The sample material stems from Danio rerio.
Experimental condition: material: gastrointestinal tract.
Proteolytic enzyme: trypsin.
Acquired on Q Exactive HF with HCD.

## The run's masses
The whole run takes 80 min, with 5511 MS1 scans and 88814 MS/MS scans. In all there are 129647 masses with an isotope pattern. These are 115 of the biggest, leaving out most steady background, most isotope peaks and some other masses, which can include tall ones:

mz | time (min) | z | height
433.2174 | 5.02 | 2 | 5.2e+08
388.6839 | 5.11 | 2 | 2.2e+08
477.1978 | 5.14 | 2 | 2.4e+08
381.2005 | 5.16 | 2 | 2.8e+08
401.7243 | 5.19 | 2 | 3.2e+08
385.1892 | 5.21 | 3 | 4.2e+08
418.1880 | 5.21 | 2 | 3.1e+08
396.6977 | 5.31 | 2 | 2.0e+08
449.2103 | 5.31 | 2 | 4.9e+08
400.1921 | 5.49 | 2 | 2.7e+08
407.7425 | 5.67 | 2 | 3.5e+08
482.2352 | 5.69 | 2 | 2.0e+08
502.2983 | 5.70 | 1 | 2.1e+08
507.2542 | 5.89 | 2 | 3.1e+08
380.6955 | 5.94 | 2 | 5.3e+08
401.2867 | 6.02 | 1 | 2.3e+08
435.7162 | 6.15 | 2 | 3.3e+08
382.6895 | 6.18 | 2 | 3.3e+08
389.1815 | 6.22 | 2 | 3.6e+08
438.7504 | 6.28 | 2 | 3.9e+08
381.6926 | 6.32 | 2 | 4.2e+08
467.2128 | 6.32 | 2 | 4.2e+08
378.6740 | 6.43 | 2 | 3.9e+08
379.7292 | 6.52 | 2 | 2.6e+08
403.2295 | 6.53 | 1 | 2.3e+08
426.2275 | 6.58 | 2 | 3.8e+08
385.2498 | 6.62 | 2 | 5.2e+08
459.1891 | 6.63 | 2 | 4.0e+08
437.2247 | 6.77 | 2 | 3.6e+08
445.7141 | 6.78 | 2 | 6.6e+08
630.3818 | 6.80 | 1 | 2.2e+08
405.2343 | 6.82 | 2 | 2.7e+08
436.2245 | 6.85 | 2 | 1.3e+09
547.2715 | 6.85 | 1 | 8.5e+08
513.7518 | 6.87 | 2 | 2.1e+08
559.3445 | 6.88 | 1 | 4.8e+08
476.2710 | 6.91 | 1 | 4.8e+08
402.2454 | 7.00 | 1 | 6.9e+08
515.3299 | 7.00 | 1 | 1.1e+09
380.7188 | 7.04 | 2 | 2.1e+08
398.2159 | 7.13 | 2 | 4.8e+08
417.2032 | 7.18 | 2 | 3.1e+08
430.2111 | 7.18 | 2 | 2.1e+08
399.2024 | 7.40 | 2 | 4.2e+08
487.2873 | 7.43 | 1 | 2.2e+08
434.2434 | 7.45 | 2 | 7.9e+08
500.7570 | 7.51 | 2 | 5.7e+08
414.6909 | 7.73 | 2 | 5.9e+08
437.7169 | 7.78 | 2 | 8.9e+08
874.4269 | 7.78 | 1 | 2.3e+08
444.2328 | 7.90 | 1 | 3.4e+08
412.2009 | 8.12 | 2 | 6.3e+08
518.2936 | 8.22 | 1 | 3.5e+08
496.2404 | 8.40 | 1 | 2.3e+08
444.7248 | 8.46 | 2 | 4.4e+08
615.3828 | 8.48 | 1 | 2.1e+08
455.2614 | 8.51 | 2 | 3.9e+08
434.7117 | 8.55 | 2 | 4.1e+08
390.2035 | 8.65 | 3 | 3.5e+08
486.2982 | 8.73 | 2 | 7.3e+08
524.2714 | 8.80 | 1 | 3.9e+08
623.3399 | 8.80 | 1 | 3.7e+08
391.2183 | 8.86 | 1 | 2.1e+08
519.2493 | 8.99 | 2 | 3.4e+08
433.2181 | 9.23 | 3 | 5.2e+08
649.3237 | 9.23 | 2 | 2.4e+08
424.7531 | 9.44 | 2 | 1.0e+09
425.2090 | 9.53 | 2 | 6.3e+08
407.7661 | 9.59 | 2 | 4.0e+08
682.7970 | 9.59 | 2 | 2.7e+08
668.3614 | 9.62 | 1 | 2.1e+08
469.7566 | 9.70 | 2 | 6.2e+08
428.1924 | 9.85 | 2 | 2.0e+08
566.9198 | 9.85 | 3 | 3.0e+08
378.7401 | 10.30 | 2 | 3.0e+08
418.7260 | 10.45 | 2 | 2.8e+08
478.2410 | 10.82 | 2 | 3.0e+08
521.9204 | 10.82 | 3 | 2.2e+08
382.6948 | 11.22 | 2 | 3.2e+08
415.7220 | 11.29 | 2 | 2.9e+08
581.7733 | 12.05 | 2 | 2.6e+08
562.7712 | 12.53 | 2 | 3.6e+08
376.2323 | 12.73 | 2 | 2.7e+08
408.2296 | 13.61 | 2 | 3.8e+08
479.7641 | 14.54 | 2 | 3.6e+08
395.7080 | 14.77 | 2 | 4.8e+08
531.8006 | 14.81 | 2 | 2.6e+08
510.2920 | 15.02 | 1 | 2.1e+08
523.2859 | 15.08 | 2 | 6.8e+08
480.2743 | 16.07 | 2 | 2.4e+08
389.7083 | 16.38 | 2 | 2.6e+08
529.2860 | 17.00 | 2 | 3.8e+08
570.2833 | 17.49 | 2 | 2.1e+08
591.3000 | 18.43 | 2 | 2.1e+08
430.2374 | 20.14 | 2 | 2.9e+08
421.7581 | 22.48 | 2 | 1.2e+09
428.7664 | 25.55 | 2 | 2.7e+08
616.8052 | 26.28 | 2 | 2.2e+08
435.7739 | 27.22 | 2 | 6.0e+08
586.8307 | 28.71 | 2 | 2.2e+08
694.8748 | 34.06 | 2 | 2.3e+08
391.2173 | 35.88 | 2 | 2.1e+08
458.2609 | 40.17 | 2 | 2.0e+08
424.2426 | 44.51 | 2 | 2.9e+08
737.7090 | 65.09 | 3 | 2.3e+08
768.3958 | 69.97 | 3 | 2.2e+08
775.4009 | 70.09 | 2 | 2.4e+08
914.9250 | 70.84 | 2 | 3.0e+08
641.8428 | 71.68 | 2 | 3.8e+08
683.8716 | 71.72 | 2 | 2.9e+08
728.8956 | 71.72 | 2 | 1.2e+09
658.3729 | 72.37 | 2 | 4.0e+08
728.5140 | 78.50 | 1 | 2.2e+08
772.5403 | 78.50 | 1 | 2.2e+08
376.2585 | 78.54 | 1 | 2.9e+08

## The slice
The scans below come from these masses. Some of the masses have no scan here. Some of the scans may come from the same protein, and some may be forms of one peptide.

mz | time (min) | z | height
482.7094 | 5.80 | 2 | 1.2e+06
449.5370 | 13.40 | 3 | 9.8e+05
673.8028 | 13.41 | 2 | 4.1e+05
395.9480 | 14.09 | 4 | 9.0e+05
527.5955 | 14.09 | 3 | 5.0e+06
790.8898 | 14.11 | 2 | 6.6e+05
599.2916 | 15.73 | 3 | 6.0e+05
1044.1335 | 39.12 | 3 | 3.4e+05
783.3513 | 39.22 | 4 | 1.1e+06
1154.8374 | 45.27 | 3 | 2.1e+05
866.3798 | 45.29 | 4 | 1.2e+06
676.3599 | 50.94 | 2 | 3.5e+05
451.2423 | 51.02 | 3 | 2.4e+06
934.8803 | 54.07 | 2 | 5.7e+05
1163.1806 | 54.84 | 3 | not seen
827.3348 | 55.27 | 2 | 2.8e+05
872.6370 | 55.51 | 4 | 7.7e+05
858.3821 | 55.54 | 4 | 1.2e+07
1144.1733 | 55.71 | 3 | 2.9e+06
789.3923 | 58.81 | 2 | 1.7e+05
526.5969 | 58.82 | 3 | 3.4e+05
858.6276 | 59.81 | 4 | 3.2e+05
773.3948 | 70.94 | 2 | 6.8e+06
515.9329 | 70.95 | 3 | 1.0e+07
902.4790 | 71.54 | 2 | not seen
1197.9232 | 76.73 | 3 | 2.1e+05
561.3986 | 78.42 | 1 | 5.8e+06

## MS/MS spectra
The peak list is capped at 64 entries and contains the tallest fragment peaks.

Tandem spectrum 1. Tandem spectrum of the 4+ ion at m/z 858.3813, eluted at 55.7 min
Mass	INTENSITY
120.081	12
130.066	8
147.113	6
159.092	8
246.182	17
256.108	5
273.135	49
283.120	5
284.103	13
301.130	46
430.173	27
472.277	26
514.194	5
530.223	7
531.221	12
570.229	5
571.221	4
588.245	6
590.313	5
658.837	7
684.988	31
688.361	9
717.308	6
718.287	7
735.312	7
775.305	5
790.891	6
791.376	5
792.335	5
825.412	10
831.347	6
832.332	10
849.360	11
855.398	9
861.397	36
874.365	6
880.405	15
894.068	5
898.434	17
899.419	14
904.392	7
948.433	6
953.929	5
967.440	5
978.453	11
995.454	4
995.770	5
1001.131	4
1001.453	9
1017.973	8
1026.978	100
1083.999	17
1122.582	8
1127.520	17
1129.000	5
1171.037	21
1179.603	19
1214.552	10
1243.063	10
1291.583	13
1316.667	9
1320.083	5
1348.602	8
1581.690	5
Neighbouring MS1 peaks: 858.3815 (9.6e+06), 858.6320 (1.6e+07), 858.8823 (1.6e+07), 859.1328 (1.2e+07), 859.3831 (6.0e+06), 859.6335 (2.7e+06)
Suggested sequence: NWETGFGGPGSSSNPC(cam)SQTYHGPSIHSEPEVK
Conf.: confident, 99%
Labelled peaks:
1026.978  y(18)++
273.135  a(2)
301.130  b(2)
861.397  y(24)+++
684.988  y(18)+++
430.173  b(3)
472.277  y(4)
1171.037  y(21)++
1179.603  y(11)
1127.520  y(20)++
246.182  y(2)
1083.999  y(19)++
898.434  y(16)++
880.405  y(25)+++
899.419  y(26)+++
284.103  b(2)-NH3
1291.583  y(24)++
120.081  F immonium
531.221  b(4)
849.360  b(8)
978.453  y(17)++
1214.552  y(22)++
825.412  y(7)
832.332  b(8)-NH3
1243.063  y(23)++
688.361  y(6)
1316.667  y(12)
159.092  W immonium
1348.602  y(26)++
1017.973  y(18)-H2O++
1122.582  y(10)
658.837  y(12)++
718.287  b(6)-NH3
735.312  b(6)
530.223  PGSSSN internal
831.347  b(8)-H2O
790.891  y(14)++
588.245  b(5)
147.113  y(1)
948.433  y(27)+++
717.308  b(6)-H2O
775.305  b(7)-NH3
590.313  y(11)++
792.335  b(7)
1320.083  y(25)++
514.194  b(4)-NH3
570.229  b(5)-H2O
283.120  b(2)-H2O
967.440  y(28)+++
1001.131  y(29)+++
571.221  b(5)-NH3

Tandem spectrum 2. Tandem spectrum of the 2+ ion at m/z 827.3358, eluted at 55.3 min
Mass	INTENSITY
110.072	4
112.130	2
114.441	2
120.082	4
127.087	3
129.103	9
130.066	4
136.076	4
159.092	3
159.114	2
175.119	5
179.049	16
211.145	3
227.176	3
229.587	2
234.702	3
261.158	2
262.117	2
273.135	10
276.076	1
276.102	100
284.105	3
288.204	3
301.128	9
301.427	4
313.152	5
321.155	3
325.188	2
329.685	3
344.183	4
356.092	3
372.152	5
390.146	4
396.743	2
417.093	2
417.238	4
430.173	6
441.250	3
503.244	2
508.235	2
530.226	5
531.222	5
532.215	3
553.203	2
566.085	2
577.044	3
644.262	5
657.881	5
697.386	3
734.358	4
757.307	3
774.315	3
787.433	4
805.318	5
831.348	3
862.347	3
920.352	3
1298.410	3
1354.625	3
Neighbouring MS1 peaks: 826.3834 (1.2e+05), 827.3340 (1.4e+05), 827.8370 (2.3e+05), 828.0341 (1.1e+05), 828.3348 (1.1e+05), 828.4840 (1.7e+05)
Against scan 1, this peptide measures about 1776.84 Da lighter. The peaks in common include that scan's b(2), b(3) and b(4).
Suggested sequence: NWETGFGGPGSSSNPC(cam)
Conf.: confident, 99%
Labelled peaks:
276.102  y(2)
179.049  y(1)
273.135  a(2)
301.128  b(2)
430.173  b(3)
531.222  b(4)
805.318  y(8)
120.082  F immonium
390.146  y(3)
862.347  y(9)
831.348  b(8)-H2O
284.105  b(2)-NH3
159.092  W immonium
262.117  GFG internal

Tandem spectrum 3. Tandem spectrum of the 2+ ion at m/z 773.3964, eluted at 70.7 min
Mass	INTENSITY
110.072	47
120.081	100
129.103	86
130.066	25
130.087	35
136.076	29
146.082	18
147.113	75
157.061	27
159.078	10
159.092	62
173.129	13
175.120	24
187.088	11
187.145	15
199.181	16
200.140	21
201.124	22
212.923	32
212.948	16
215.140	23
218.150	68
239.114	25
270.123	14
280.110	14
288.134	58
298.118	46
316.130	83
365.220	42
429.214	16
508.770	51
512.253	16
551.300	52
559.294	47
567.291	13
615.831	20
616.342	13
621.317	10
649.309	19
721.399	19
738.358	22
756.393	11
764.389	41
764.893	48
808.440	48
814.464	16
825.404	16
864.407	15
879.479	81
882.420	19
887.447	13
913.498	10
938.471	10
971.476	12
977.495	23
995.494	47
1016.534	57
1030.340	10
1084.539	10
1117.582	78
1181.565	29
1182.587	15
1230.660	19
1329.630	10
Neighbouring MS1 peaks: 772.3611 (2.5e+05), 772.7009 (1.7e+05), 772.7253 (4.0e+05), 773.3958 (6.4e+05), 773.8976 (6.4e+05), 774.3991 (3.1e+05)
Suggested sequence: EWITHASGIWFAK
Conf.: confident, 99%
Labelled peaks:
120.081  F immonium
129.103  y(1)-H2O
316.130  b(2)
879.479  y(8)
1117.582  y(10)
147.113  y(1)
218.150  y(2)
159.092  W immonium
288.134  a(2)
1016.534  y(9)
551.300  y(4)
508.770  y(9)++
808.440  y(7)
764.893  precursor-H2O++ 13C
995.494  b(9)
559.294  y(10)++
110.072  H immonium
298.118  b(2)-H2O
365.220  y(3)
764.389  precursor-H2O++
130.087  y(1)-NH3
1181.565  b(10)
239.114  TH internal
215.140  IT internal
977.495  b(9)-H2O
738.358  b(6)
201.124  y(2)-NH3
200.140  y(2)-H2O
615.831  y(11)++
721.399  y(6)
1230.660  y(11)
649.309  b(5)-H2O
882.420  b(8)
512.253  b(4)-H2O
429.214  b(3)
864.407  b(8)-H2O
187.145  IT-CO internal
159.078  AS internal

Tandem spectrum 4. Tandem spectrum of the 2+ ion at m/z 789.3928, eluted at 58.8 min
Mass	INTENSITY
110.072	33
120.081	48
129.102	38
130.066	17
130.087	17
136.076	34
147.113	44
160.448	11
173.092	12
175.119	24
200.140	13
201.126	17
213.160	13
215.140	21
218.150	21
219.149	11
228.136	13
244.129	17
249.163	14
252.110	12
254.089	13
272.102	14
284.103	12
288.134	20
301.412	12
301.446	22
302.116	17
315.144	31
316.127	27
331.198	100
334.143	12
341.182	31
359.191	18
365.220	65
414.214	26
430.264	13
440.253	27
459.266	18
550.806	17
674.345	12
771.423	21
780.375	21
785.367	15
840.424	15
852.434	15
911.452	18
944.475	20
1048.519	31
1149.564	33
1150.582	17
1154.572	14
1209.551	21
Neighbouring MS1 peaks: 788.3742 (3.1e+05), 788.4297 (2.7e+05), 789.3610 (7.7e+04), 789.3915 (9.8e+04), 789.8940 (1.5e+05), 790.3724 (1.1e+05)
Compared with scan 3, this peptide measures about 31.99 Da heavier. Recurring here: scan 3's b(2), y(1), y(2) and y(3). Moved by the same mass: that scan's y(7) to 840.424, y(8) to 911.452, y(9) to 1048.519, y(10) to 1149.564.
Suggested sequence: EWITHASGIW(diox)FAK
Conf.: probable, 85%
Not ruled out: something unlisted - unlikely, 15%
Labelled peaks:
365.220  y(3)
120.081  F immonium
147.113  y(1)
129.102  y(1)-H2O
110.072  H immonium
1149.564  y(10)
1048.519  y(9)
316.127  b(2)
780.375  precursor-H2O++
218.150  y(2)
288.134  a(2)
911.452  y(8)
201.126  y(2)-NH3
130.087  y(1)-NH3
840.424  y(7)
200.140  y(2)-H2O

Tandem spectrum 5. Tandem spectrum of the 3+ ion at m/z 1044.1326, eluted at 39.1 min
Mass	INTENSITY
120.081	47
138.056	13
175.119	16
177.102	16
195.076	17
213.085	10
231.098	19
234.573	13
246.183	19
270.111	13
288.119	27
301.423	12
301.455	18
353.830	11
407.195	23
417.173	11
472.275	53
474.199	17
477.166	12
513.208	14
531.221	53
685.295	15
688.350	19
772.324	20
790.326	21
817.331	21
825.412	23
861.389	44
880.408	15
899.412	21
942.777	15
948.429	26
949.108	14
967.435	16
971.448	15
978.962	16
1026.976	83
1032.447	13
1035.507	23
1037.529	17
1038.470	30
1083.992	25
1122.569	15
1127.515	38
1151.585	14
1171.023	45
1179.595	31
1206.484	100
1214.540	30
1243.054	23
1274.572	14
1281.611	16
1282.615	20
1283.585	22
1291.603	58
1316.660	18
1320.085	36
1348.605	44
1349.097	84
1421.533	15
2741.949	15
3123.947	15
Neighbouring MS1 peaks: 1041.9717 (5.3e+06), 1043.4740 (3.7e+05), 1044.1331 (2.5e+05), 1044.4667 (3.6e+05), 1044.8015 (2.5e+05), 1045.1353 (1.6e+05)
Relative to scan 1, the neutral mass is about 300.12 Da lighter. Shared peaks include that scan's y(21)++, y(22)++, y(23)++, y(24)++, y(25)++, y(26)++, y(27)+++ and y(28)+++. Shifted by that mass: scan 1's b(4) to 231.098 (b(2) here), b(5) to 288.119 (b(3) here).
Suggested sequence: ETGFGGPGSSSNPC(cam)SQTYHGPSIHSEPEVK
Conf.: confident, 99%
Labelled peaks:
1349.097  y(26)++ 13C
1026.976  y(18)++
1291.603  y(24)++
472.275  y(4)
531.221  b(6)-H2O
120.081  F immonium
1171.023  y(21)++
1348.605  y(26)++
1127.515  y(20)++
1320.085  y(25)++
1179.595  y(11)
1038.470  precursor-NH3+++
1214.540  y(22)++
288.119  b(3)
948.429  y(27)+++
1083.992  y(19)++
1243.054  y(23)++
825.412  y(7)
790.326  b(9)
772.324  b(9)-H2O
231.098  b(2)
688.350  y(6)
246.183  y(2)
1316.660  y(12)
474.199  b(5)-H2O
967.435  y(28)+++
1122.569  y(10)
685.295  b(8)-H2O
270.111  b(3)-H2O
417.173  b(4)-H2O
213.085  b(2)-H2O

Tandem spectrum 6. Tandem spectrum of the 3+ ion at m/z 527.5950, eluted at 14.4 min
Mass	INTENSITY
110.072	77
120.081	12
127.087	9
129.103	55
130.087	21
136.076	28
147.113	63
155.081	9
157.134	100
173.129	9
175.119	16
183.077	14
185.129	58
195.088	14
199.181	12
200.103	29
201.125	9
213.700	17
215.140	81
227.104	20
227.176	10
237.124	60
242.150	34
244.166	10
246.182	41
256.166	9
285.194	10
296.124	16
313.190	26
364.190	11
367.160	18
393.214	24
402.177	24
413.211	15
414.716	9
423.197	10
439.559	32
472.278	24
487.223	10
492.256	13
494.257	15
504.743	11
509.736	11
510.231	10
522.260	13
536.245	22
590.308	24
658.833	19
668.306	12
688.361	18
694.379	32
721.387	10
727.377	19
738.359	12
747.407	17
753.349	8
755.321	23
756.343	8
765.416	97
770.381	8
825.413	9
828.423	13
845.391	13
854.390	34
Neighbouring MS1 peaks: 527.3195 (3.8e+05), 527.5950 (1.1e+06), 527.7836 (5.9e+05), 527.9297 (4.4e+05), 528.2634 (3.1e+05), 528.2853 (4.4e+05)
Compared with scan 5, the neutral mass is about 1549.61 Da lighter. Shared peaks include that scan's y(2), y(4), y(6) and y(7).
Suggested sequence: TYHGPSIHSEPEVK
Conf.: confident, 99%
Labelled peaks:
110.072  H immonium
147.113  y(1)
237.124  a(2)
129.103  y(1)-H2O
246.182  y(2)
439.559  y(12)+++
136.076  Y immonium
590.308  y(11)++
472.278  y(4)
402.177  b(3)
130.087  y(1)-NH3
658.833  y(12)++
688.361  y(6)
413.211  y(7)++
668.306  b(12)++
738.359  b(7)-H2O
825.413  y(7)

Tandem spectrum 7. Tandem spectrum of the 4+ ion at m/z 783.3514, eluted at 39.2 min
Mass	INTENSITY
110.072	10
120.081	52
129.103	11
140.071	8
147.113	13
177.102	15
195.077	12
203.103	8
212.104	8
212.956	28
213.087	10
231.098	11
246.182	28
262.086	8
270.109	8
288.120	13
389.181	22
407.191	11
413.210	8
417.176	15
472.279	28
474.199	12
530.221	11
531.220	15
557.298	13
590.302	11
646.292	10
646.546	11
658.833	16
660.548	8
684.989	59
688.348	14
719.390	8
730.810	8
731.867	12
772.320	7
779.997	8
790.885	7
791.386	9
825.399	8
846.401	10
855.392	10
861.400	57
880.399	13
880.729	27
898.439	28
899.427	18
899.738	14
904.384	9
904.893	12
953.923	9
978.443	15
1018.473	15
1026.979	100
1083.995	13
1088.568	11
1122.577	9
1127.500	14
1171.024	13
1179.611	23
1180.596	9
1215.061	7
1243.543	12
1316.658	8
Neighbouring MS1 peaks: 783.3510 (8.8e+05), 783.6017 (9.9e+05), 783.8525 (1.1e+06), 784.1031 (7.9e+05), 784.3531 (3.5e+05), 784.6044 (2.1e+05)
Same neutral mass as scan 5, at another charge and at about the same time. The peaks in common include that scan's y(7), y(10), y(11), y(12), y(18)++, y(19)++, y(20)++ and y(21)++.
Suggested sequence: ETGFGGPGSSSNPC(cam)SQTYHGPSIHSEPEVK
Conf.: confident, 99%
Labelled peaks:
1026.979  y(18)++
684.989  y(18)+++
861.400  y(24)+++
120.081  F immonium
472.279  y(4)
246.182  y(2)
898.439  y(16)++
880.729  y(25)+++ 13C
1179.611  y(11)
658.833  y(12)++
978.443  y(17)++
1018.473  y(18)-NH3++
417.176  b(4)-H2O
531.220  b(6)-H2O
1127.500  y(20)++
688.348  y(6)
1171.024  y(21)++
147.113  y(1)
288.120  b(3)
880.399  y(25)+++
1083.995  y(19)++
474.199  b(5)-H2O
129.103  y(1)-H2O
231.098  b(2)
530.221  PGSSSN internal
590.302  y(11)++
110.072  H immonium
213.087  b(2)-H2O
846.401  y(15)-NH3++
646.292  b(7)
791.386  y(14)++ 13C
1122.577  y(10)
212.104  NP internal
825.399  y(7)
270.109  b(3)-H2O
413.210  y(7)++
1316.658  y(12)
203.103  a(2)
790.885  y(14)++
772.320  b(9)-H2O

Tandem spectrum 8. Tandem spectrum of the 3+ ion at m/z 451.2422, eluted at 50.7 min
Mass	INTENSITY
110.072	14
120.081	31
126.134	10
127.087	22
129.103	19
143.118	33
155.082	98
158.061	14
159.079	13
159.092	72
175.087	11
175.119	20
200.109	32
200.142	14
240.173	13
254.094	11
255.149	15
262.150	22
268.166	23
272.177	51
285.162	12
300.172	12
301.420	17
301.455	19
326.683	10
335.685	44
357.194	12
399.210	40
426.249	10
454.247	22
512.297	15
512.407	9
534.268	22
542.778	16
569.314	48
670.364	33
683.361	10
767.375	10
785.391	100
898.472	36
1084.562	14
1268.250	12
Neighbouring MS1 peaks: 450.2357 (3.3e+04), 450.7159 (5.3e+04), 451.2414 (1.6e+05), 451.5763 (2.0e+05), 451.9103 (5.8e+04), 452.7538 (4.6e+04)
Suggested sequence: PGIWIDTGIHSR
Conf.: possible, 50%
Not ruled out: PGIWIDTGLHSR - possible, 50%
Labelled peaks (best match):
785.391  y(7)
155.082  b(2)
159.092  W immonium
272.177  IW-CO internal
569.314  y(5)
335.685  y(6)++
399.210  y(3)
898.472  y(8)
670.364  y(6)
200.109  y(3)++
268.166  b(3)
127.087  a(2)
454.247  b(4)
534.268  y(9)-NH3++
262.150  y(2)
175.119  y(1)
542.778  y(9)++
512.297  y(4)
1084.562  y(9)
110.072  H immonium
240.173  a(3)
300.172  IW internal
285.162  y(5)++
357.194  GIW internal
767.375  y(7)-H2O
426.249  a(4)
326.683  y(6)-H2O++

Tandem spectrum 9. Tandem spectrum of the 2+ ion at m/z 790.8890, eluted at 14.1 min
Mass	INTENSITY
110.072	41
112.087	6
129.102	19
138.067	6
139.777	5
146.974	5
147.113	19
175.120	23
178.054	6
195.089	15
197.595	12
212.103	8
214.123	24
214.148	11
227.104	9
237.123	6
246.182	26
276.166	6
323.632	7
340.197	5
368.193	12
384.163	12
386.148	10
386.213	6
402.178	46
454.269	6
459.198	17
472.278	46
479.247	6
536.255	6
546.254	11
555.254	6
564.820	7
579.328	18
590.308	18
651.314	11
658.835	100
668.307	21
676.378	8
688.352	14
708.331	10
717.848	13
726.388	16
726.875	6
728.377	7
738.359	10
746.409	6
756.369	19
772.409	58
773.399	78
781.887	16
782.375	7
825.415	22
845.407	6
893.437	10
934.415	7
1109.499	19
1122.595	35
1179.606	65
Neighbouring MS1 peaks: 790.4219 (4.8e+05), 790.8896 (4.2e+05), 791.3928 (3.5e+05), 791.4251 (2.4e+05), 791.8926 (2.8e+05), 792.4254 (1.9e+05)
Same neutral mass as scan 6, at another charge and at about the same time. Recurring here: that scan's b(12)++, y(1), y(2), y(4), y(6), y(7), y(11)++ and y(12)++.
Suggested sequence: TYHGPSIHSEPEVK
Conf.: confident, 99%
Labelled peaks:
658.835  y(12)++
1179.606  y(11)
472.278  y(4)
402.178  b(3)
110.072  H immonium
1122.595  y(10)
246.182  y(2)
825.415  y(7)
668.307  b(12)++
147.113  y(1)
129.102  y(1)-H2O
756.369  b(7)
1109.499  b(10)
590.308  y(11)++
459.198  b(4)
781.887  precursor-H2O++
195.089  HG internal
688.352  y(6)
717.848  b(13)++
384.163  b(3)-H2O
651.314  PSIHSE internal
546.254  b(10)-H2O++
738.359  b(7)-H2O
893.437  b(8)
227.104  EP internal
782.375  precursor-NH3++
728.377  a(7)
237.123  a(2)
454.269  y(4)-H2O
555.254  b(10)++

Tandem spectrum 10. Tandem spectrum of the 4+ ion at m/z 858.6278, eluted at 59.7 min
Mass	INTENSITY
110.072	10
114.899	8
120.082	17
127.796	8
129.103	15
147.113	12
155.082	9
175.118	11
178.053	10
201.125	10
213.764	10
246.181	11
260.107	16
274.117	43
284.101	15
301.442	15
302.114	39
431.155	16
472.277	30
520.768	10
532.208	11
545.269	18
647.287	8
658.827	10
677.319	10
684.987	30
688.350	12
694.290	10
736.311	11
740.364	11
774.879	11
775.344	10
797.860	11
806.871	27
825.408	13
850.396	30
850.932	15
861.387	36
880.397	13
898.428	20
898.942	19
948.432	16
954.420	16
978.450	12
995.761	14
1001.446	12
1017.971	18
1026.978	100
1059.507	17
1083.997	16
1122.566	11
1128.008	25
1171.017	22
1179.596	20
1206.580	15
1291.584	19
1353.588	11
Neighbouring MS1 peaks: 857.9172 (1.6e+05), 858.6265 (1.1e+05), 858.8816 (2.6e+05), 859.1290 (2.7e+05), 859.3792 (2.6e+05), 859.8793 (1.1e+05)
Compared with scan 1, the neutral mass is about 0.99 Da heavier. The peaks in common include scan 1's y(18)++, y(18)+++, y(19)++, y(21)++, y(24)++, y(24)+++, y(25)+++ and y(27)+++. Shifted by that mass: that scan's b(2) to 302.114, b(3) to 431.155, b(4) to 532.208.
Suggested sequence: N(deam)WETGFGGPGSSSNPC(cam)SQTYHGPSIHSEPEVK
Conf.: confident, 98%
Labelled peaks:
1026.978  y(18)++
274.117  a(2)
302.114  b(2)
861.387  y(24)+++
684.987  y(18)+++
472.277  y(4)
1171.017  y(21)++
1179.596  y(11)
898.428  y(16)++
1291.584  y(24)++
1017.971  y(18)-H2O++
120.082  F immonium
431.155  b(3)
948.432  y(27)+++
1083.997  y(19)++
129.103  y(1)-H2O
284.101  b(2)-H2O
880.397  y(25)+++
825.408  y(7)
147.113  y(1)
978.450  y(17)++
688.350  y(6)
532.208  b(4)
1122.566  y(10)
740.364  y(13)++
246.181  y(2)
110.072  H immonium
658.827  y(12)++
201.125  SI internal
155.082  GP internal

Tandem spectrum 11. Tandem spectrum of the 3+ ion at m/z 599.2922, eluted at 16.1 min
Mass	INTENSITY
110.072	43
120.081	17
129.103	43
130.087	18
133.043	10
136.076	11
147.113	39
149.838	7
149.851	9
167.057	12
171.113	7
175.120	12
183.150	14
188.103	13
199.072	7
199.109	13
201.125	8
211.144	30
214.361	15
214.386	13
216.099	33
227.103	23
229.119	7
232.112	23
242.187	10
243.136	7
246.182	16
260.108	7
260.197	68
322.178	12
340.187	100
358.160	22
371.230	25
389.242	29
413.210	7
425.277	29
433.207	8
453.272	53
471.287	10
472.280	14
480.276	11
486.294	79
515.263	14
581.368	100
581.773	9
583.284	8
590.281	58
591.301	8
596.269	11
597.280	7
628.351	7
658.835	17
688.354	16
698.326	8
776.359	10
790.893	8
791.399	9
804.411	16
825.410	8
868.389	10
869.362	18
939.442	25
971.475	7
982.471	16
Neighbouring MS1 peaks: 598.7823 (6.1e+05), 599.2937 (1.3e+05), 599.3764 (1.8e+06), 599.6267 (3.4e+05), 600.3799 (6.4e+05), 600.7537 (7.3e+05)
Relative to scan 9, this peptide measures about 215.09 Da heavier. The peaks in common include scan 9's y(1), y(2), y(4), y(6), y(7) and y(12)++.
Suggested sequence: SQTYHGPSIHSEPEVK
Conf.: probable, 90%
Labelled peaks:
129.103  y(1)-H2O
110.072  H immonium
147.113  y(1)
216.099  b(2)
130.087  y(1)-NH3
658.835  y(12)++
688.354  y(6)
246.182  y(2)
472.280  y(4)
188.103  a(2)
136.076  Y immonium
791.399  y(14)++ 13C
825.410  y(7)
790.893  y(14)++
199.072  b(2)-NH3
413.210  y(7)++

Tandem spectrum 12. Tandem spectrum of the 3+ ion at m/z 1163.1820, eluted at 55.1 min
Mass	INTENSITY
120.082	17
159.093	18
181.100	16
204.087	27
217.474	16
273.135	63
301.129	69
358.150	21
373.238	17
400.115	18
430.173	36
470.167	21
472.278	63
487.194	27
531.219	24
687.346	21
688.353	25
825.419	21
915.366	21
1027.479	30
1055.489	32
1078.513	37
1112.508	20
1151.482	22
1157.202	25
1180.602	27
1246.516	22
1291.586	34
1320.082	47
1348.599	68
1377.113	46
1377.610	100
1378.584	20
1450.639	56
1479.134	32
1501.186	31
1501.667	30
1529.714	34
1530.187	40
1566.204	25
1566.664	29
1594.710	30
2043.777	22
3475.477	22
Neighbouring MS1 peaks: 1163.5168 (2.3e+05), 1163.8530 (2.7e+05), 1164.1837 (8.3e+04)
Suggested sequence: NWETGFGGPGSSSNPC(cam)SQTYH(cam)GPSIHSEPEVK
Conf.: unlikely, 35%
Not ruled out: something unlisted - likely, 65%
Labelled peaks:
1377.610  y(26)++ 13C
301.129  b(2)
1348.599  y(25)++
472.278  y(4)
273.135  a(2)
1450.639  y(27)++
1320.082  y(24)++
1377.113  y(26)++
430.173  b(3)
1055.489  y(18)++
688.353  y(6)
531.219  b(4)
1246.516  b(13)-H2O
687.346  y(12)++
358.150  YH(cam) internal
825.419  y(7)
1378.584  b(14)
1112.508  y(19)++
159.093  W immonium
120.082  F immonium

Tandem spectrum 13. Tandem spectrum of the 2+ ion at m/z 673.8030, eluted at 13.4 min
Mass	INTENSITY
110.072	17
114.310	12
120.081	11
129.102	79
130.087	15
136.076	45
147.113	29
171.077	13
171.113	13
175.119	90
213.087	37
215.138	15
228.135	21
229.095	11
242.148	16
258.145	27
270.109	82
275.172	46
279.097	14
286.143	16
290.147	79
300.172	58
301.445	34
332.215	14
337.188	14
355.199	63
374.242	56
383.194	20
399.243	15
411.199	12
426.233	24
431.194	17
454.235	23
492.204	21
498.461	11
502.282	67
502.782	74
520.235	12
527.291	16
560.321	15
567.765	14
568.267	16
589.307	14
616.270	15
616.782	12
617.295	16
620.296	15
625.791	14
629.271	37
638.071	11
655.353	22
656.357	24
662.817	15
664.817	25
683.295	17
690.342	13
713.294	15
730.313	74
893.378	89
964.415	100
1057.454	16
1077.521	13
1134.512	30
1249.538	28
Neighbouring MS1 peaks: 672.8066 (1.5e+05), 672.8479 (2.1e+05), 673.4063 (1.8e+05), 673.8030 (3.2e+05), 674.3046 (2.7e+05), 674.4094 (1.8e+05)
Suggested sequence: PDGLAYTHSDDR
Conf.: confident, 99%
Labelled peaks:
964.415  y(8)
175.119  y(1)
893.378  y(7)
270.109  b(3)
290.147  y(2)
730.313  y(6)
355.199  a(4)
136.076  Y immonium
213.087  b(2)
629.271  y(5)
1134.512  y(10)
1249.538  y(11)
426.233  a(5)
454.235  b(5)
492.204  y(4)
383.194  b(4)
110.072  H immonium
1057.454  b(10)
617.295  b(6)
568.267  y(10)++ 13C
616.270  y(11)-H2O++
713.294  y(6)-NH3
567.765  y(10)++
171.113  GL internal

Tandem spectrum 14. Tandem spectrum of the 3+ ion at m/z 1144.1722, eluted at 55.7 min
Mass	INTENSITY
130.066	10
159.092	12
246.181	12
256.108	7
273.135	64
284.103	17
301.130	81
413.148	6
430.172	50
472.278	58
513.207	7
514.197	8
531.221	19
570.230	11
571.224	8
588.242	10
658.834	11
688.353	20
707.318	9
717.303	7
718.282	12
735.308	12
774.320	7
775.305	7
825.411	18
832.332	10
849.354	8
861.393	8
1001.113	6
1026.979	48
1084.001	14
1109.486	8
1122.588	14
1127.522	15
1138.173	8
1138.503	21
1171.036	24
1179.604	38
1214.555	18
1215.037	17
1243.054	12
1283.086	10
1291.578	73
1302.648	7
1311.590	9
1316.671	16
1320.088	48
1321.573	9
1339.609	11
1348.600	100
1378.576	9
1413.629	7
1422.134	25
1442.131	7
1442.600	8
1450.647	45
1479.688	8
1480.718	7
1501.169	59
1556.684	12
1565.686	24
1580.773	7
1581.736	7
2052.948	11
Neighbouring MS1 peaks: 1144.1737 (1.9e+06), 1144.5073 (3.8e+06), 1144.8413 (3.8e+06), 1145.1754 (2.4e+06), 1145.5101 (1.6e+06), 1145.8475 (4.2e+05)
The same neutral mass as scan 1, at another charge and at about the same time. The peaks in common include that scan's y(20)++, y(21)++, y(22)++, y(23)++, y(24)++, y(25)++, y(26)++ and y(29)+++.
Suggested sequence: NWETGFGGPGSSSNPC(cam)SQTYHGPSIHSEPEVK
Conf.: confident, 99%
Labelled peaks:
1348.600  y(26)++
301.130  b(2)
1291.578  y(24)++
273.135  a(2)
1501.169  y(29)++
472.278  y(4)
430.172  b(3)
1320.088  y(25)++
1026.979  y(18)++
1450.647  y(28)++
1179.604  y(11)
1422.134  y(27)++
1565.686  y(30)++
1171.036  y(21)++
1138.503  precursor-NH3+++
688.353  y(6)
531.221  b(4)
825.411  y(7)
1214.555  y(22)++
284.103  b(2)-NH3
1316.671  y(12)
1127.522  y(20)++
1084.001  y(19)++
1122.588  y(10)
159.092  W immonium
246.181  y(2)
1243.054  y(23)++
1556.684  y(30)-H2O++
718.282  b(6)-NH3
735.308  b(6)
1339.609  y(26)-H2O++
2052.948  y(18)
658.834  y(12)++
570.230  b(5)-H2O
832.332  b(8)-NH3
1283.086  y(24)-NH3++
588.242  b(5)
1378.576  b(14)
1311.590  y(25)-NH3++
707.318  a(6)
514.197  b(4)-NH3
1138.173  precursor-H2O+++
571.224  b(5)-NH3
849.354  b(8)
1442.131  y(28)-NH3++
775.305  b(7)-NH3
1580.773  y(14)
774.320  b(7)-H2O
717.303  b(6)-H2O
513.207  b(4)-H2O
1413.629  y(27)-NH3++
413.148  b(3)-NH3
1001.113  y(29)+++

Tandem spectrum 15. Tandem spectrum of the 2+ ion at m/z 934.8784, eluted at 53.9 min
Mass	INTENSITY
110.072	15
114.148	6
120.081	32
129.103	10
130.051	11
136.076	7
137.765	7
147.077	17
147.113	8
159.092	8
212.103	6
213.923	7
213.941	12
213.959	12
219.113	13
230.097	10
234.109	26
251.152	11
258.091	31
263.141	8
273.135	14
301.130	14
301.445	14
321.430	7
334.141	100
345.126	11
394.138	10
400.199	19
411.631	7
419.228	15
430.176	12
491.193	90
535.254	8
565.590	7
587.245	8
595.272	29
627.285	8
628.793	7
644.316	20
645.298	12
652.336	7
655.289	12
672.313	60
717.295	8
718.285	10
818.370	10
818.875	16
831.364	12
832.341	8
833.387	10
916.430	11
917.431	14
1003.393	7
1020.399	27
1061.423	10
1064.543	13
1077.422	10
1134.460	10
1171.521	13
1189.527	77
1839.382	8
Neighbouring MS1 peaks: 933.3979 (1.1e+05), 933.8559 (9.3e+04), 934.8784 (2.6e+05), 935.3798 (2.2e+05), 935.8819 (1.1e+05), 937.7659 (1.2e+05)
Relative to scan 2, this peptide measures about 215.09 Da heavier. Recurring here: that scan's b(2) and b(3). Shifted by that mass: scan 2's y(1) to 394.138 (y(3) here), y(2) to 491.193 (y(4) here), y(8) to 1020.399 (y(10) here), y(9) to 1077.422 (y(11) here).
Suggested sequence: NWETGFGGPGSSSNPC(cam)SQ
Conf.: confident, 99%
Labelled peaks:
491.193  y(4)
120.081  F immonium
1020.399  y(10)
234.109  y(2)
147.077  y(1)
301.130  b(2)
273.135  a(2)
430.176  b(3)
130.051  y(1)-NH3
345.126  PC(cam)S internal
1077.422  y(11)
1134.460  y(12)
394.138  y(3)
718.285  b(6)-NH3
832.341  b(8)-NH3
717.295  b(6)-H2O
159.092  W immonium
1003.393  y(10)-NH3
212.103  GGP internal

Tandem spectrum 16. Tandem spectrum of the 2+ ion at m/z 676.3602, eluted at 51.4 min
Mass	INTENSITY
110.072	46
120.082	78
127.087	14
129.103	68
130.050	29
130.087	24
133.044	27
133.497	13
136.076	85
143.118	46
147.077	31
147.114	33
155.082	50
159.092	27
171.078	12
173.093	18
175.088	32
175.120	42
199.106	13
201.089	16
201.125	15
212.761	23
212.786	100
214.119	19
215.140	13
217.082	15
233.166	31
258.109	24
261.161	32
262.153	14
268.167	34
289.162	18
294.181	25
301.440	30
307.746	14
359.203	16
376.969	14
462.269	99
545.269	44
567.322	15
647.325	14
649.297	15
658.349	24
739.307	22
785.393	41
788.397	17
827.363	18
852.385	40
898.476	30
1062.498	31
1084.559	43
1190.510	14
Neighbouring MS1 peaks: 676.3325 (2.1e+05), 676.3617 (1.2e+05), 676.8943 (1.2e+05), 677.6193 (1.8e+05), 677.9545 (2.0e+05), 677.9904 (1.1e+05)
Suggested sequence: PGIWIDTGIHSR
Conf.: possible, 50%
Not ruled out: PGIWIDTGLHSR - possible, 50%
Labelled peaks (best match):
155.082  b(2)
110.072  H immonium
1084.559  y(9)
175.120  y(1)
785.393  y(7)
268.167  b(3)
898.476  y(8)
159.092  W immonium
127.087  a(2)
262.153  y(2)

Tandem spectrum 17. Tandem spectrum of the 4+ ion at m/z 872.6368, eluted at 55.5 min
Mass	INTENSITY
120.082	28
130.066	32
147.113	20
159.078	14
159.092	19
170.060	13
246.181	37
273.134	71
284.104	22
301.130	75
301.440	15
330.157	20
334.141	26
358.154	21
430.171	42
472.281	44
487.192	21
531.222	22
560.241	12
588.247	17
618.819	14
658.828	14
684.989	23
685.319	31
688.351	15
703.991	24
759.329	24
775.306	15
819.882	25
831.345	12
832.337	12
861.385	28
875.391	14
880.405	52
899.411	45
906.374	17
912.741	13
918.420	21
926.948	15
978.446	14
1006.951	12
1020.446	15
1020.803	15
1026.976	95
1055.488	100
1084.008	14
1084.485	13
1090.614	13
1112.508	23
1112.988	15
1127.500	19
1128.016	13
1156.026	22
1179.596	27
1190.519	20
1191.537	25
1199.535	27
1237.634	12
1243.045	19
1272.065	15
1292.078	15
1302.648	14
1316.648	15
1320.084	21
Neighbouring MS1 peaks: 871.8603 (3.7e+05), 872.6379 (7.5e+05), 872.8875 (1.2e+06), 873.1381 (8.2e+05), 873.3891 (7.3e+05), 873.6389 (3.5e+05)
Suggested sequence: NWETGFGGPGSSSNPC(cam)SQTYHGPSIH(cam)SEPEVK
Conf.: unlikely, 30%
Not ruled out: NWETGFGGPGSSSNPC(cam)SQTYH(cam)GPSIHSEPEVK - unlikely, 15%; something unlisted - possible, 55%
Labelled peaks (best match):
1055.488  y(18)++
301.130  b(2)
273.134  a(2)
880.405  y(24)+++
899.411  y(25)+++
472.281  y(4)
430.171  b(3)
246.181  y(2)
120.082  F immonium
1179.596  y(10)
1199.535  y(21)++
703.991  y(18)+++
1112.508  y(19)++
531.222  b(4)
284.104  b(2)-NH3
1156.026  y(20)++
358.154  YHG internal
1320.084  y(24)++
918.420  y(26)+++
147.113  y(1)
1190.519  y(21)-H2O++
1243.045  y(22)++
159.092  W immonium
588.247  b(5)
775.306  b(7)-NH3
926.948  y(16)++
688.351  y(6)
618.819  y(11)++
159.078  TG internal
832.337  b(8)-NH3
1006.951  y(17)++
831.345  b(8)-H2O

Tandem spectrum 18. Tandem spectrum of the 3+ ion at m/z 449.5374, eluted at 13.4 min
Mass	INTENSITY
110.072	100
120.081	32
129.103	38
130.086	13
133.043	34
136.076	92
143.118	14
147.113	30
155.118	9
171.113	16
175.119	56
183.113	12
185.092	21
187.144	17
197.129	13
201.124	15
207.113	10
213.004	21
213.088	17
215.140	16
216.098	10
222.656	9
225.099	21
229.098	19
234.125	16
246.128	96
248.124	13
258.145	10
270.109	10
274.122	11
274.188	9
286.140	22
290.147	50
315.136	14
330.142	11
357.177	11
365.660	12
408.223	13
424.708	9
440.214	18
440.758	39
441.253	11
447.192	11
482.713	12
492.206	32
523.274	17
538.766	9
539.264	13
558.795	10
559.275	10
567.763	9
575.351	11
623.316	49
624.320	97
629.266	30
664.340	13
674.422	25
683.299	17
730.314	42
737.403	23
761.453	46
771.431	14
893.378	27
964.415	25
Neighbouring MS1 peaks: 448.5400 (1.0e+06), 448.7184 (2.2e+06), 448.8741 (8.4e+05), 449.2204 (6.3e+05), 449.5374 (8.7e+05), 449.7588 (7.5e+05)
The same neutral mass as scan 13, at another charge and at about the same time. The peaks in common include scan 13's y(1), y(2), y(4), y(5), y(6), y(7), y(8) and y(10)++.
Suggested sequence: PDGLAYTHSDDR
Conf.: confident, 99%
Labelled peaks:
110.072  H immonium
136.076  Y immonium
175.119  y(1)
290.147  y(2)
730.314  y(6)
492.206  y(4)
629.266  y(5)
893.378  y(7)
964.415  y(8)
286.140  DGL internal
185.092  a(2)
213.088  b(2)
315.136  y(5)++
365.660  y(6)++
482.713  y(8)++
357.177  DGLA internal
447.192  y(7)++
270.109  b(3)
567.763  y(10)++

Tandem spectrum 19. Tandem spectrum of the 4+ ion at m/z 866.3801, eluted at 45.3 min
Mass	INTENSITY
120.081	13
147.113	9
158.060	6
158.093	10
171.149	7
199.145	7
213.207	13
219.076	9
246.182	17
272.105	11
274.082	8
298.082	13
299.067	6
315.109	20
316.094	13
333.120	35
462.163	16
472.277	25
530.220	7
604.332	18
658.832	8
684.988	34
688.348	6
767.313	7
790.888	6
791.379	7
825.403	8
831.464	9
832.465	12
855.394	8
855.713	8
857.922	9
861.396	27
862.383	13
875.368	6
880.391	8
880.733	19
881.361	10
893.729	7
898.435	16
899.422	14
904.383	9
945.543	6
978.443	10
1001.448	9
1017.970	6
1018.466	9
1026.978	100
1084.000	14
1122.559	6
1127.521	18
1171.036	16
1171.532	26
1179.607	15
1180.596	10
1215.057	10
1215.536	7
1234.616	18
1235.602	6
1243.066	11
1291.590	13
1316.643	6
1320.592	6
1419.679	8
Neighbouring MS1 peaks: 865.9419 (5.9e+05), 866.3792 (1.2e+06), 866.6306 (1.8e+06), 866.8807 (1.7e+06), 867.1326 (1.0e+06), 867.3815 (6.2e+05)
Compared with scan 1, this peptide measures about 32.00 Da heavier. The peaks in common include scan 1's y(19)++, y(20)++, y(21)++, y(23)++, y(24)++, y(24)+++, y(25)+++ and y(26)+++. Moved by the same mass: that scan's b(2) to 333.120, b(3) to 462.163, b(6) to 767.313.
Suggested sequence: NW(diox)ETGFGGPGSSSNPC(cam)SQTYHGPSIHSEPEVK
Conf.: probable, 90%
Labelled peaks:
1026.978  y(18)++
333.120  b(2)
684.988  y(18)+++
861.396  y(24)+++
1171.532  y(21)++ 13C
472.277  y(4)
315.109  b(2)-H2O
880.733  y(25)+++ 13C
1127.521  y(20)++
246.182  y(2)
898.435  y(16)++
462.163  b(3)
1171.036  y(21)++
1179.607  y(11)
1084.000  y(19)++
899.422  y(26)+++
316.094  b(2)-NH3
1291.590  y(24)++
120.081  F immonium
1243.066  y(23)++
978.443  y(17)++
1018.466  y(18)-NH3++
147.113  y(1)
658.832  y(12)++
880.391  y(25)+++
825.403  y(7)
767.313  b(6)
530.220  PGSSSN internal
1122.559  y(10)
1017.970  y(18)-H2O++
688.348  y(6)
1316.643  y(12)
790.888  y(14)++

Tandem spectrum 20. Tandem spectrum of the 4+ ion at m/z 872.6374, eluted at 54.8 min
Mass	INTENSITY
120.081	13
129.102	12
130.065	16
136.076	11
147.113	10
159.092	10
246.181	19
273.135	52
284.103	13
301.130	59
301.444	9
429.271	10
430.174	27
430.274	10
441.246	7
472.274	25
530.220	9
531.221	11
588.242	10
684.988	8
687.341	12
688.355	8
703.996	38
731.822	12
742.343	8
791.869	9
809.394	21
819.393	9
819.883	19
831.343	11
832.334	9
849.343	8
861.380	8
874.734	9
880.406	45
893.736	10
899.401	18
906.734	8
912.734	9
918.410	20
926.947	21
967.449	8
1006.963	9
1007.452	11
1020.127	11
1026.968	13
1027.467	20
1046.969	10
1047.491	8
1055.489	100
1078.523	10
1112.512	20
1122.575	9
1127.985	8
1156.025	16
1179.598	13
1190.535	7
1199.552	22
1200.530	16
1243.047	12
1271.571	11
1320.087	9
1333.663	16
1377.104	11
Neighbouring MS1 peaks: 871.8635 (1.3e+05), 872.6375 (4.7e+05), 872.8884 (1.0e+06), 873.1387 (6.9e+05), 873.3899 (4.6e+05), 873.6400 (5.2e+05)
Relative to scan 1, this peptide measures about 57.02 Da heavier. Shared peaks include scan 1's b(5), b(8), y(1), y(2), y(4), y(6), y(10) and y(11). Shifted by that mass, divided by the ion's charge: that scan's y(12)++ to 687.341, y(14)++ to 819.393, y(16)++ to 926.947, y(17)++ to 1006.963, y(18)++ to 1055.489.
Suggested sequence: NWETGFGGPGSSSNPC(cam)SQTYH(cam)GPSIHSEPEVK
Conf.: likely, 80%
Not ruled out: NWETGFGGPGSSSNPC(cam)SQTYHGPSIH(cam)SEPEVK - unlikely, 5%
Labelled peaks (best match):
1055.489  y(18)++
301.130  b(2)
273.135  a(2)
880.406  y(24)+++
703.996  y(18)+++
430.174  b(3)
472.274  y(4)
1199.552  y(21)++
926.947  y(16)++
918.410  y(26)+++
1112.512  y(19)++
246.181  y(2)
899.401  y(25)+++
1156.025  y(20)++
120.081  F immonium
284.103  b(2)-NH3
1179.598  y(11)
129.102  y(1)-H2O
687.341  y(12)++
1243.047  y(22)++
1377.104  y(26)++
531.221  b(4)
1271.571  y(23)++
136.076  Y immonium
831.343  b(8)-H2O
1020.127  y(29)+++
159.092  W immonium
1046.969  y(18)-NH3++
588.242  b(5)
147.113  y(1)
1320.087  y(24)++
832.334  b(8)-NH3
1122.575  y(10)
819.393  y(14)++
530.220  PGSSSN internal
1006.963  y(17)++
849.343  b(8)
688.355  y(6)
967.449  y(27)+++
1190.535  y(21)-H2O++

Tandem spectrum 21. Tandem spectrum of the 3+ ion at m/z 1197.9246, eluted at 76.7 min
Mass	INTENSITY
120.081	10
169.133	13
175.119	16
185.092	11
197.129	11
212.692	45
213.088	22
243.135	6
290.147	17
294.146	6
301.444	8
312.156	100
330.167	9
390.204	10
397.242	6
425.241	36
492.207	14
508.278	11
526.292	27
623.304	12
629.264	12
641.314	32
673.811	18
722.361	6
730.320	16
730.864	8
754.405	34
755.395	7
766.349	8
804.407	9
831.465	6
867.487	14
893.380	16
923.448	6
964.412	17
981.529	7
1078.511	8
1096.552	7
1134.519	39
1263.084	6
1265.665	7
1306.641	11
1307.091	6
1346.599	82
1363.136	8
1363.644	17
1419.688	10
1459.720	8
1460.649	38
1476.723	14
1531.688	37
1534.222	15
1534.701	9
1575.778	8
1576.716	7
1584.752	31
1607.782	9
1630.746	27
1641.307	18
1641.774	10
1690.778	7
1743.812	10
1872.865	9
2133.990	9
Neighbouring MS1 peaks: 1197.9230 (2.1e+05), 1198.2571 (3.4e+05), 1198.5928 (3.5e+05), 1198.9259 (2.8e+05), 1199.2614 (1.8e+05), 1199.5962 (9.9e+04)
Relative to scan 13, this peptide measures about 2245.16 Da heavier. Recurring here: scan 13's y(1), y(2), y(4), y(5), y(6), y(7), y(8) and y(10).
Suggested sequence: DPVLTDILNSYDIFLEIVANPDGLAYTHSDDR
Conf.: confident, 99%
Labelled peaks:
312.156  b(3)
1346.599  y(12)
1134.519  y(10)
1460.649  y(13)
1531.688  y(14)
425.241  b(4)
754.405  b(7)
641.314  b(6)
526.292  b(5)
1630.746  y(15)
213.088  b(2)
673.811  y(12)++
290.147  y(2)
1363.644  y(24)++ 13C
964.412  y(8)
175.119  y(1)
730.320  y(6)
893.380  y(7)
867.487  b(8)
492.207  y(4)
169.133  PV-CO internal
629.264  y(5)
623.304  b(6)-H2O
185.092  a(2)
197.129  PV internal
508.278  b(5)-H2O
120.081  F immonium
1743.812  y(16)
1419.688  y(25)++
390.204  FLE internal
330.167  LTD internal
1872.865  y(17)
1575.778  y(28)-NH3++
766.349  y(14)++
1363.136  y(24)++
1459.720  b(13)
981.529  b(9)
243.135  LE internal
294.146  b(3)-H2O

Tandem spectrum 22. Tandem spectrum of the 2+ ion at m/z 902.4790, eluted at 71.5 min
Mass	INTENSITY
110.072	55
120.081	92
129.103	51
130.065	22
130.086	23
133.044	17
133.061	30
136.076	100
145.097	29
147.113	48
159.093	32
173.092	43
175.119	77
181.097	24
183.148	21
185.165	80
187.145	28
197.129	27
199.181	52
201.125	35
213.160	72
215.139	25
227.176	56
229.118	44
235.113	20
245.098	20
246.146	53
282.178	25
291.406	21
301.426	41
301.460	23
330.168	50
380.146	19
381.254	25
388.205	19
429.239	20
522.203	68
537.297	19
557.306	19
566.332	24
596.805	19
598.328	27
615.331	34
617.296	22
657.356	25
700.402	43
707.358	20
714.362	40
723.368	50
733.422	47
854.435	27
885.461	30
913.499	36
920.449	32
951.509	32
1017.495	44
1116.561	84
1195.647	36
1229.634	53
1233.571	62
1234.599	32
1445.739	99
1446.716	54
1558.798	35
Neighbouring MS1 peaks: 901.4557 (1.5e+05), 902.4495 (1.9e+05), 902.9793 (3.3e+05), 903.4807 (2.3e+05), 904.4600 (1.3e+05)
Suggested sequence: IVTDYGRDPVLTDILN
Conf.: confident, 99%
Labelled peaks:
136.076  Y immonium
1445.739  b(13)
1116.561  b(10)
185.165  a(2)
213.160  b(2)
1229.634  b(11)
246.146  y(2)
330.168  LTD internal
723.368  b(13)++
229.118  y(2)-NH3
1017.495  b(9)
714.362  b(13)-H2O++
1195.647  y(11)-NH3
1558.798  b(14)
615.331  b(11)++
920.449  b(8)
133.061  y(1)
598.328  y(11)-NH3++
429.239  b(4)
380.146  TDY internal

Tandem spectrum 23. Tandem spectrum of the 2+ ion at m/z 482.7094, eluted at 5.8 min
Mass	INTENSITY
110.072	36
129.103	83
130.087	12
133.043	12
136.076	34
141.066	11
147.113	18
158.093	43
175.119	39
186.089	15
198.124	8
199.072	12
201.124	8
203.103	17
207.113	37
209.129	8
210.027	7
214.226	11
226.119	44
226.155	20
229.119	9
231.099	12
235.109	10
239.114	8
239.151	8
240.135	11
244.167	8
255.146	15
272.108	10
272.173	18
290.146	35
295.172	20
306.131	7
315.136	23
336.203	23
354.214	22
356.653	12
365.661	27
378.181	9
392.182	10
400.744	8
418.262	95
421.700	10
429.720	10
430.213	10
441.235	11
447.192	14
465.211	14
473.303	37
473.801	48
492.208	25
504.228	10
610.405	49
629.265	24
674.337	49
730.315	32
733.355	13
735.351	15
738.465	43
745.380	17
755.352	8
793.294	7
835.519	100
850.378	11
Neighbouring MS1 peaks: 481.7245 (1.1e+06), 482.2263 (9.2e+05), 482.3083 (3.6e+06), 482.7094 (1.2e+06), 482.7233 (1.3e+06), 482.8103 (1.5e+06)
Relative to scan 18, the neutral mass is about 382.19 Da lighter. Shared peaks include that scan's y(1), y(2), y(4), y(5), y(5)++, y(6), y(6)++ and y(7)++.
Suggested sequence: AYTHSDDR
Conf.: confident, 99%
Labelled peaks:
158.093  y(1)-NH3
175.119  y(1)
207.113  a(2)
110.072  H immonium
290.146  y(2)
136.076  Y immonium
730.315  y(6)
365.661  y(6)++
492.208  y(4)
629.265  y(5)
315.136  y(5)++
447.192  y(7)++
356.653  y(6)-H2O++
235.109  b(2)
306.131  y(5)-H2O++

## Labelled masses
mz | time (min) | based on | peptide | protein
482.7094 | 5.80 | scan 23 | AYTHSDDR | cpa1
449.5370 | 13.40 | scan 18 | PDGLAYTHSDDR | cpa1
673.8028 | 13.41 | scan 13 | PDGLAYTHSDDR | cpa1
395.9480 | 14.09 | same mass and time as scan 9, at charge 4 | TYHGPSIHSEPEVK | cpa1
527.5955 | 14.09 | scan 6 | TYHGPSIHSEPEVK | cpa1
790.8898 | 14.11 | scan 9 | TYHGPSIHSEPEVK | cpa1
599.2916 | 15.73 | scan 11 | SQTYHGPSIHSEPEVK | cpa1
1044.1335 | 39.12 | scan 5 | ETGFGGPGSSSNPC(cam)SQTYHGPSIHSEPEVK | cpa1
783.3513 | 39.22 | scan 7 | ETGFGGPGSSSNPC(cam)SQTYHGPSIHSEPEVK | cpa1
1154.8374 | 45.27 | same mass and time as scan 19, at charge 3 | NW(diox)ETGFGGPGSSSNPC(cam)SQTYHGPSIHSEPEVK | cpa1
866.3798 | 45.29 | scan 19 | NW(diox)ETGFGGPGSSSNPC(cam)SQTYHGPSIHSEPEVK | cpa1
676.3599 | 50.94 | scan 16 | PGIWIDTGIHSR (I or L uncertain) | cpa1
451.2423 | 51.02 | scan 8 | PGIWIDTGIHSR (I or L uncertain) | cpa1
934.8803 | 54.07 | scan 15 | NWETGFGGPGSSSNPC(cam)SQ | cpa1
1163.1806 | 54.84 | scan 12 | NWETGFGGPGSSSNPC(cam)SQTYH(cam)GPSIHSEPEVK (only a guess) | cpa1, if the peptide is right
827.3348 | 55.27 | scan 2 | NWETGFGGPGSSSNPC(cam) | cpa1
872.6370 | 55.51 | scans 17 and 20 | NWETGFGGPGSSSNPC(cam)SQTYH(cam)GPSIHSEPEVK (site uncertain) | cpa1
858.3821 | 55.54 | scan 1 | NWETGFGGPGSSSNPC(cam)SQTYHGPSIHSEPEVK | cpa1
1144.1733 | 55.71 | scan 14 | NWETGFGGPGSSSNPC(cam)SQTYHGPSIHSEPEVK | cpa1
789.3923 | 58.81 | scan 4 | EWITHASGIW(diox)FAK | cpa1
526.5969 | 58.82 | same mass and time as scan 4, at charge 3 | EWITHASGIW(diox)FAK | cpa1
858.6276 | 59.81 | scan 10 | N(deam)WETGFGGPGSSSNPC(cam)SQTYHGPSIHSEPEVK | cpa1
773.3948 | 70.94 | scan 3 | EWITHASGIWFAK | cpa1
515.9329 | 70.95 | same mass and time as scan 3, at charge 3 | EWITHASGIWFAK | cpa1
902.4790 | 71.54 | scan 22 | IVTDYGRDPVLTDILN | cpa1
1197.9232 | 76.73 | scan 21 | DPVLTDILNSYDIFLEIVANPDGLAYTHSDDR | cpa1
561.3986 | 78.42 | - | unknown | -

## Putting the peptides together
- Scans 1, 2, 3, 4, 5, 6, 7, 8, 9, 10, 11, 13, 14, 15, 16, 18, 19, 20, 21, 22 and 23: 12 peptides of Carboxypeptidase A1 (cpa1, Q4VBJ2). These scans cover residues 169-193, 195-233 and 255-286 of its 418 residues. Scans 12 and 17 may belong here too.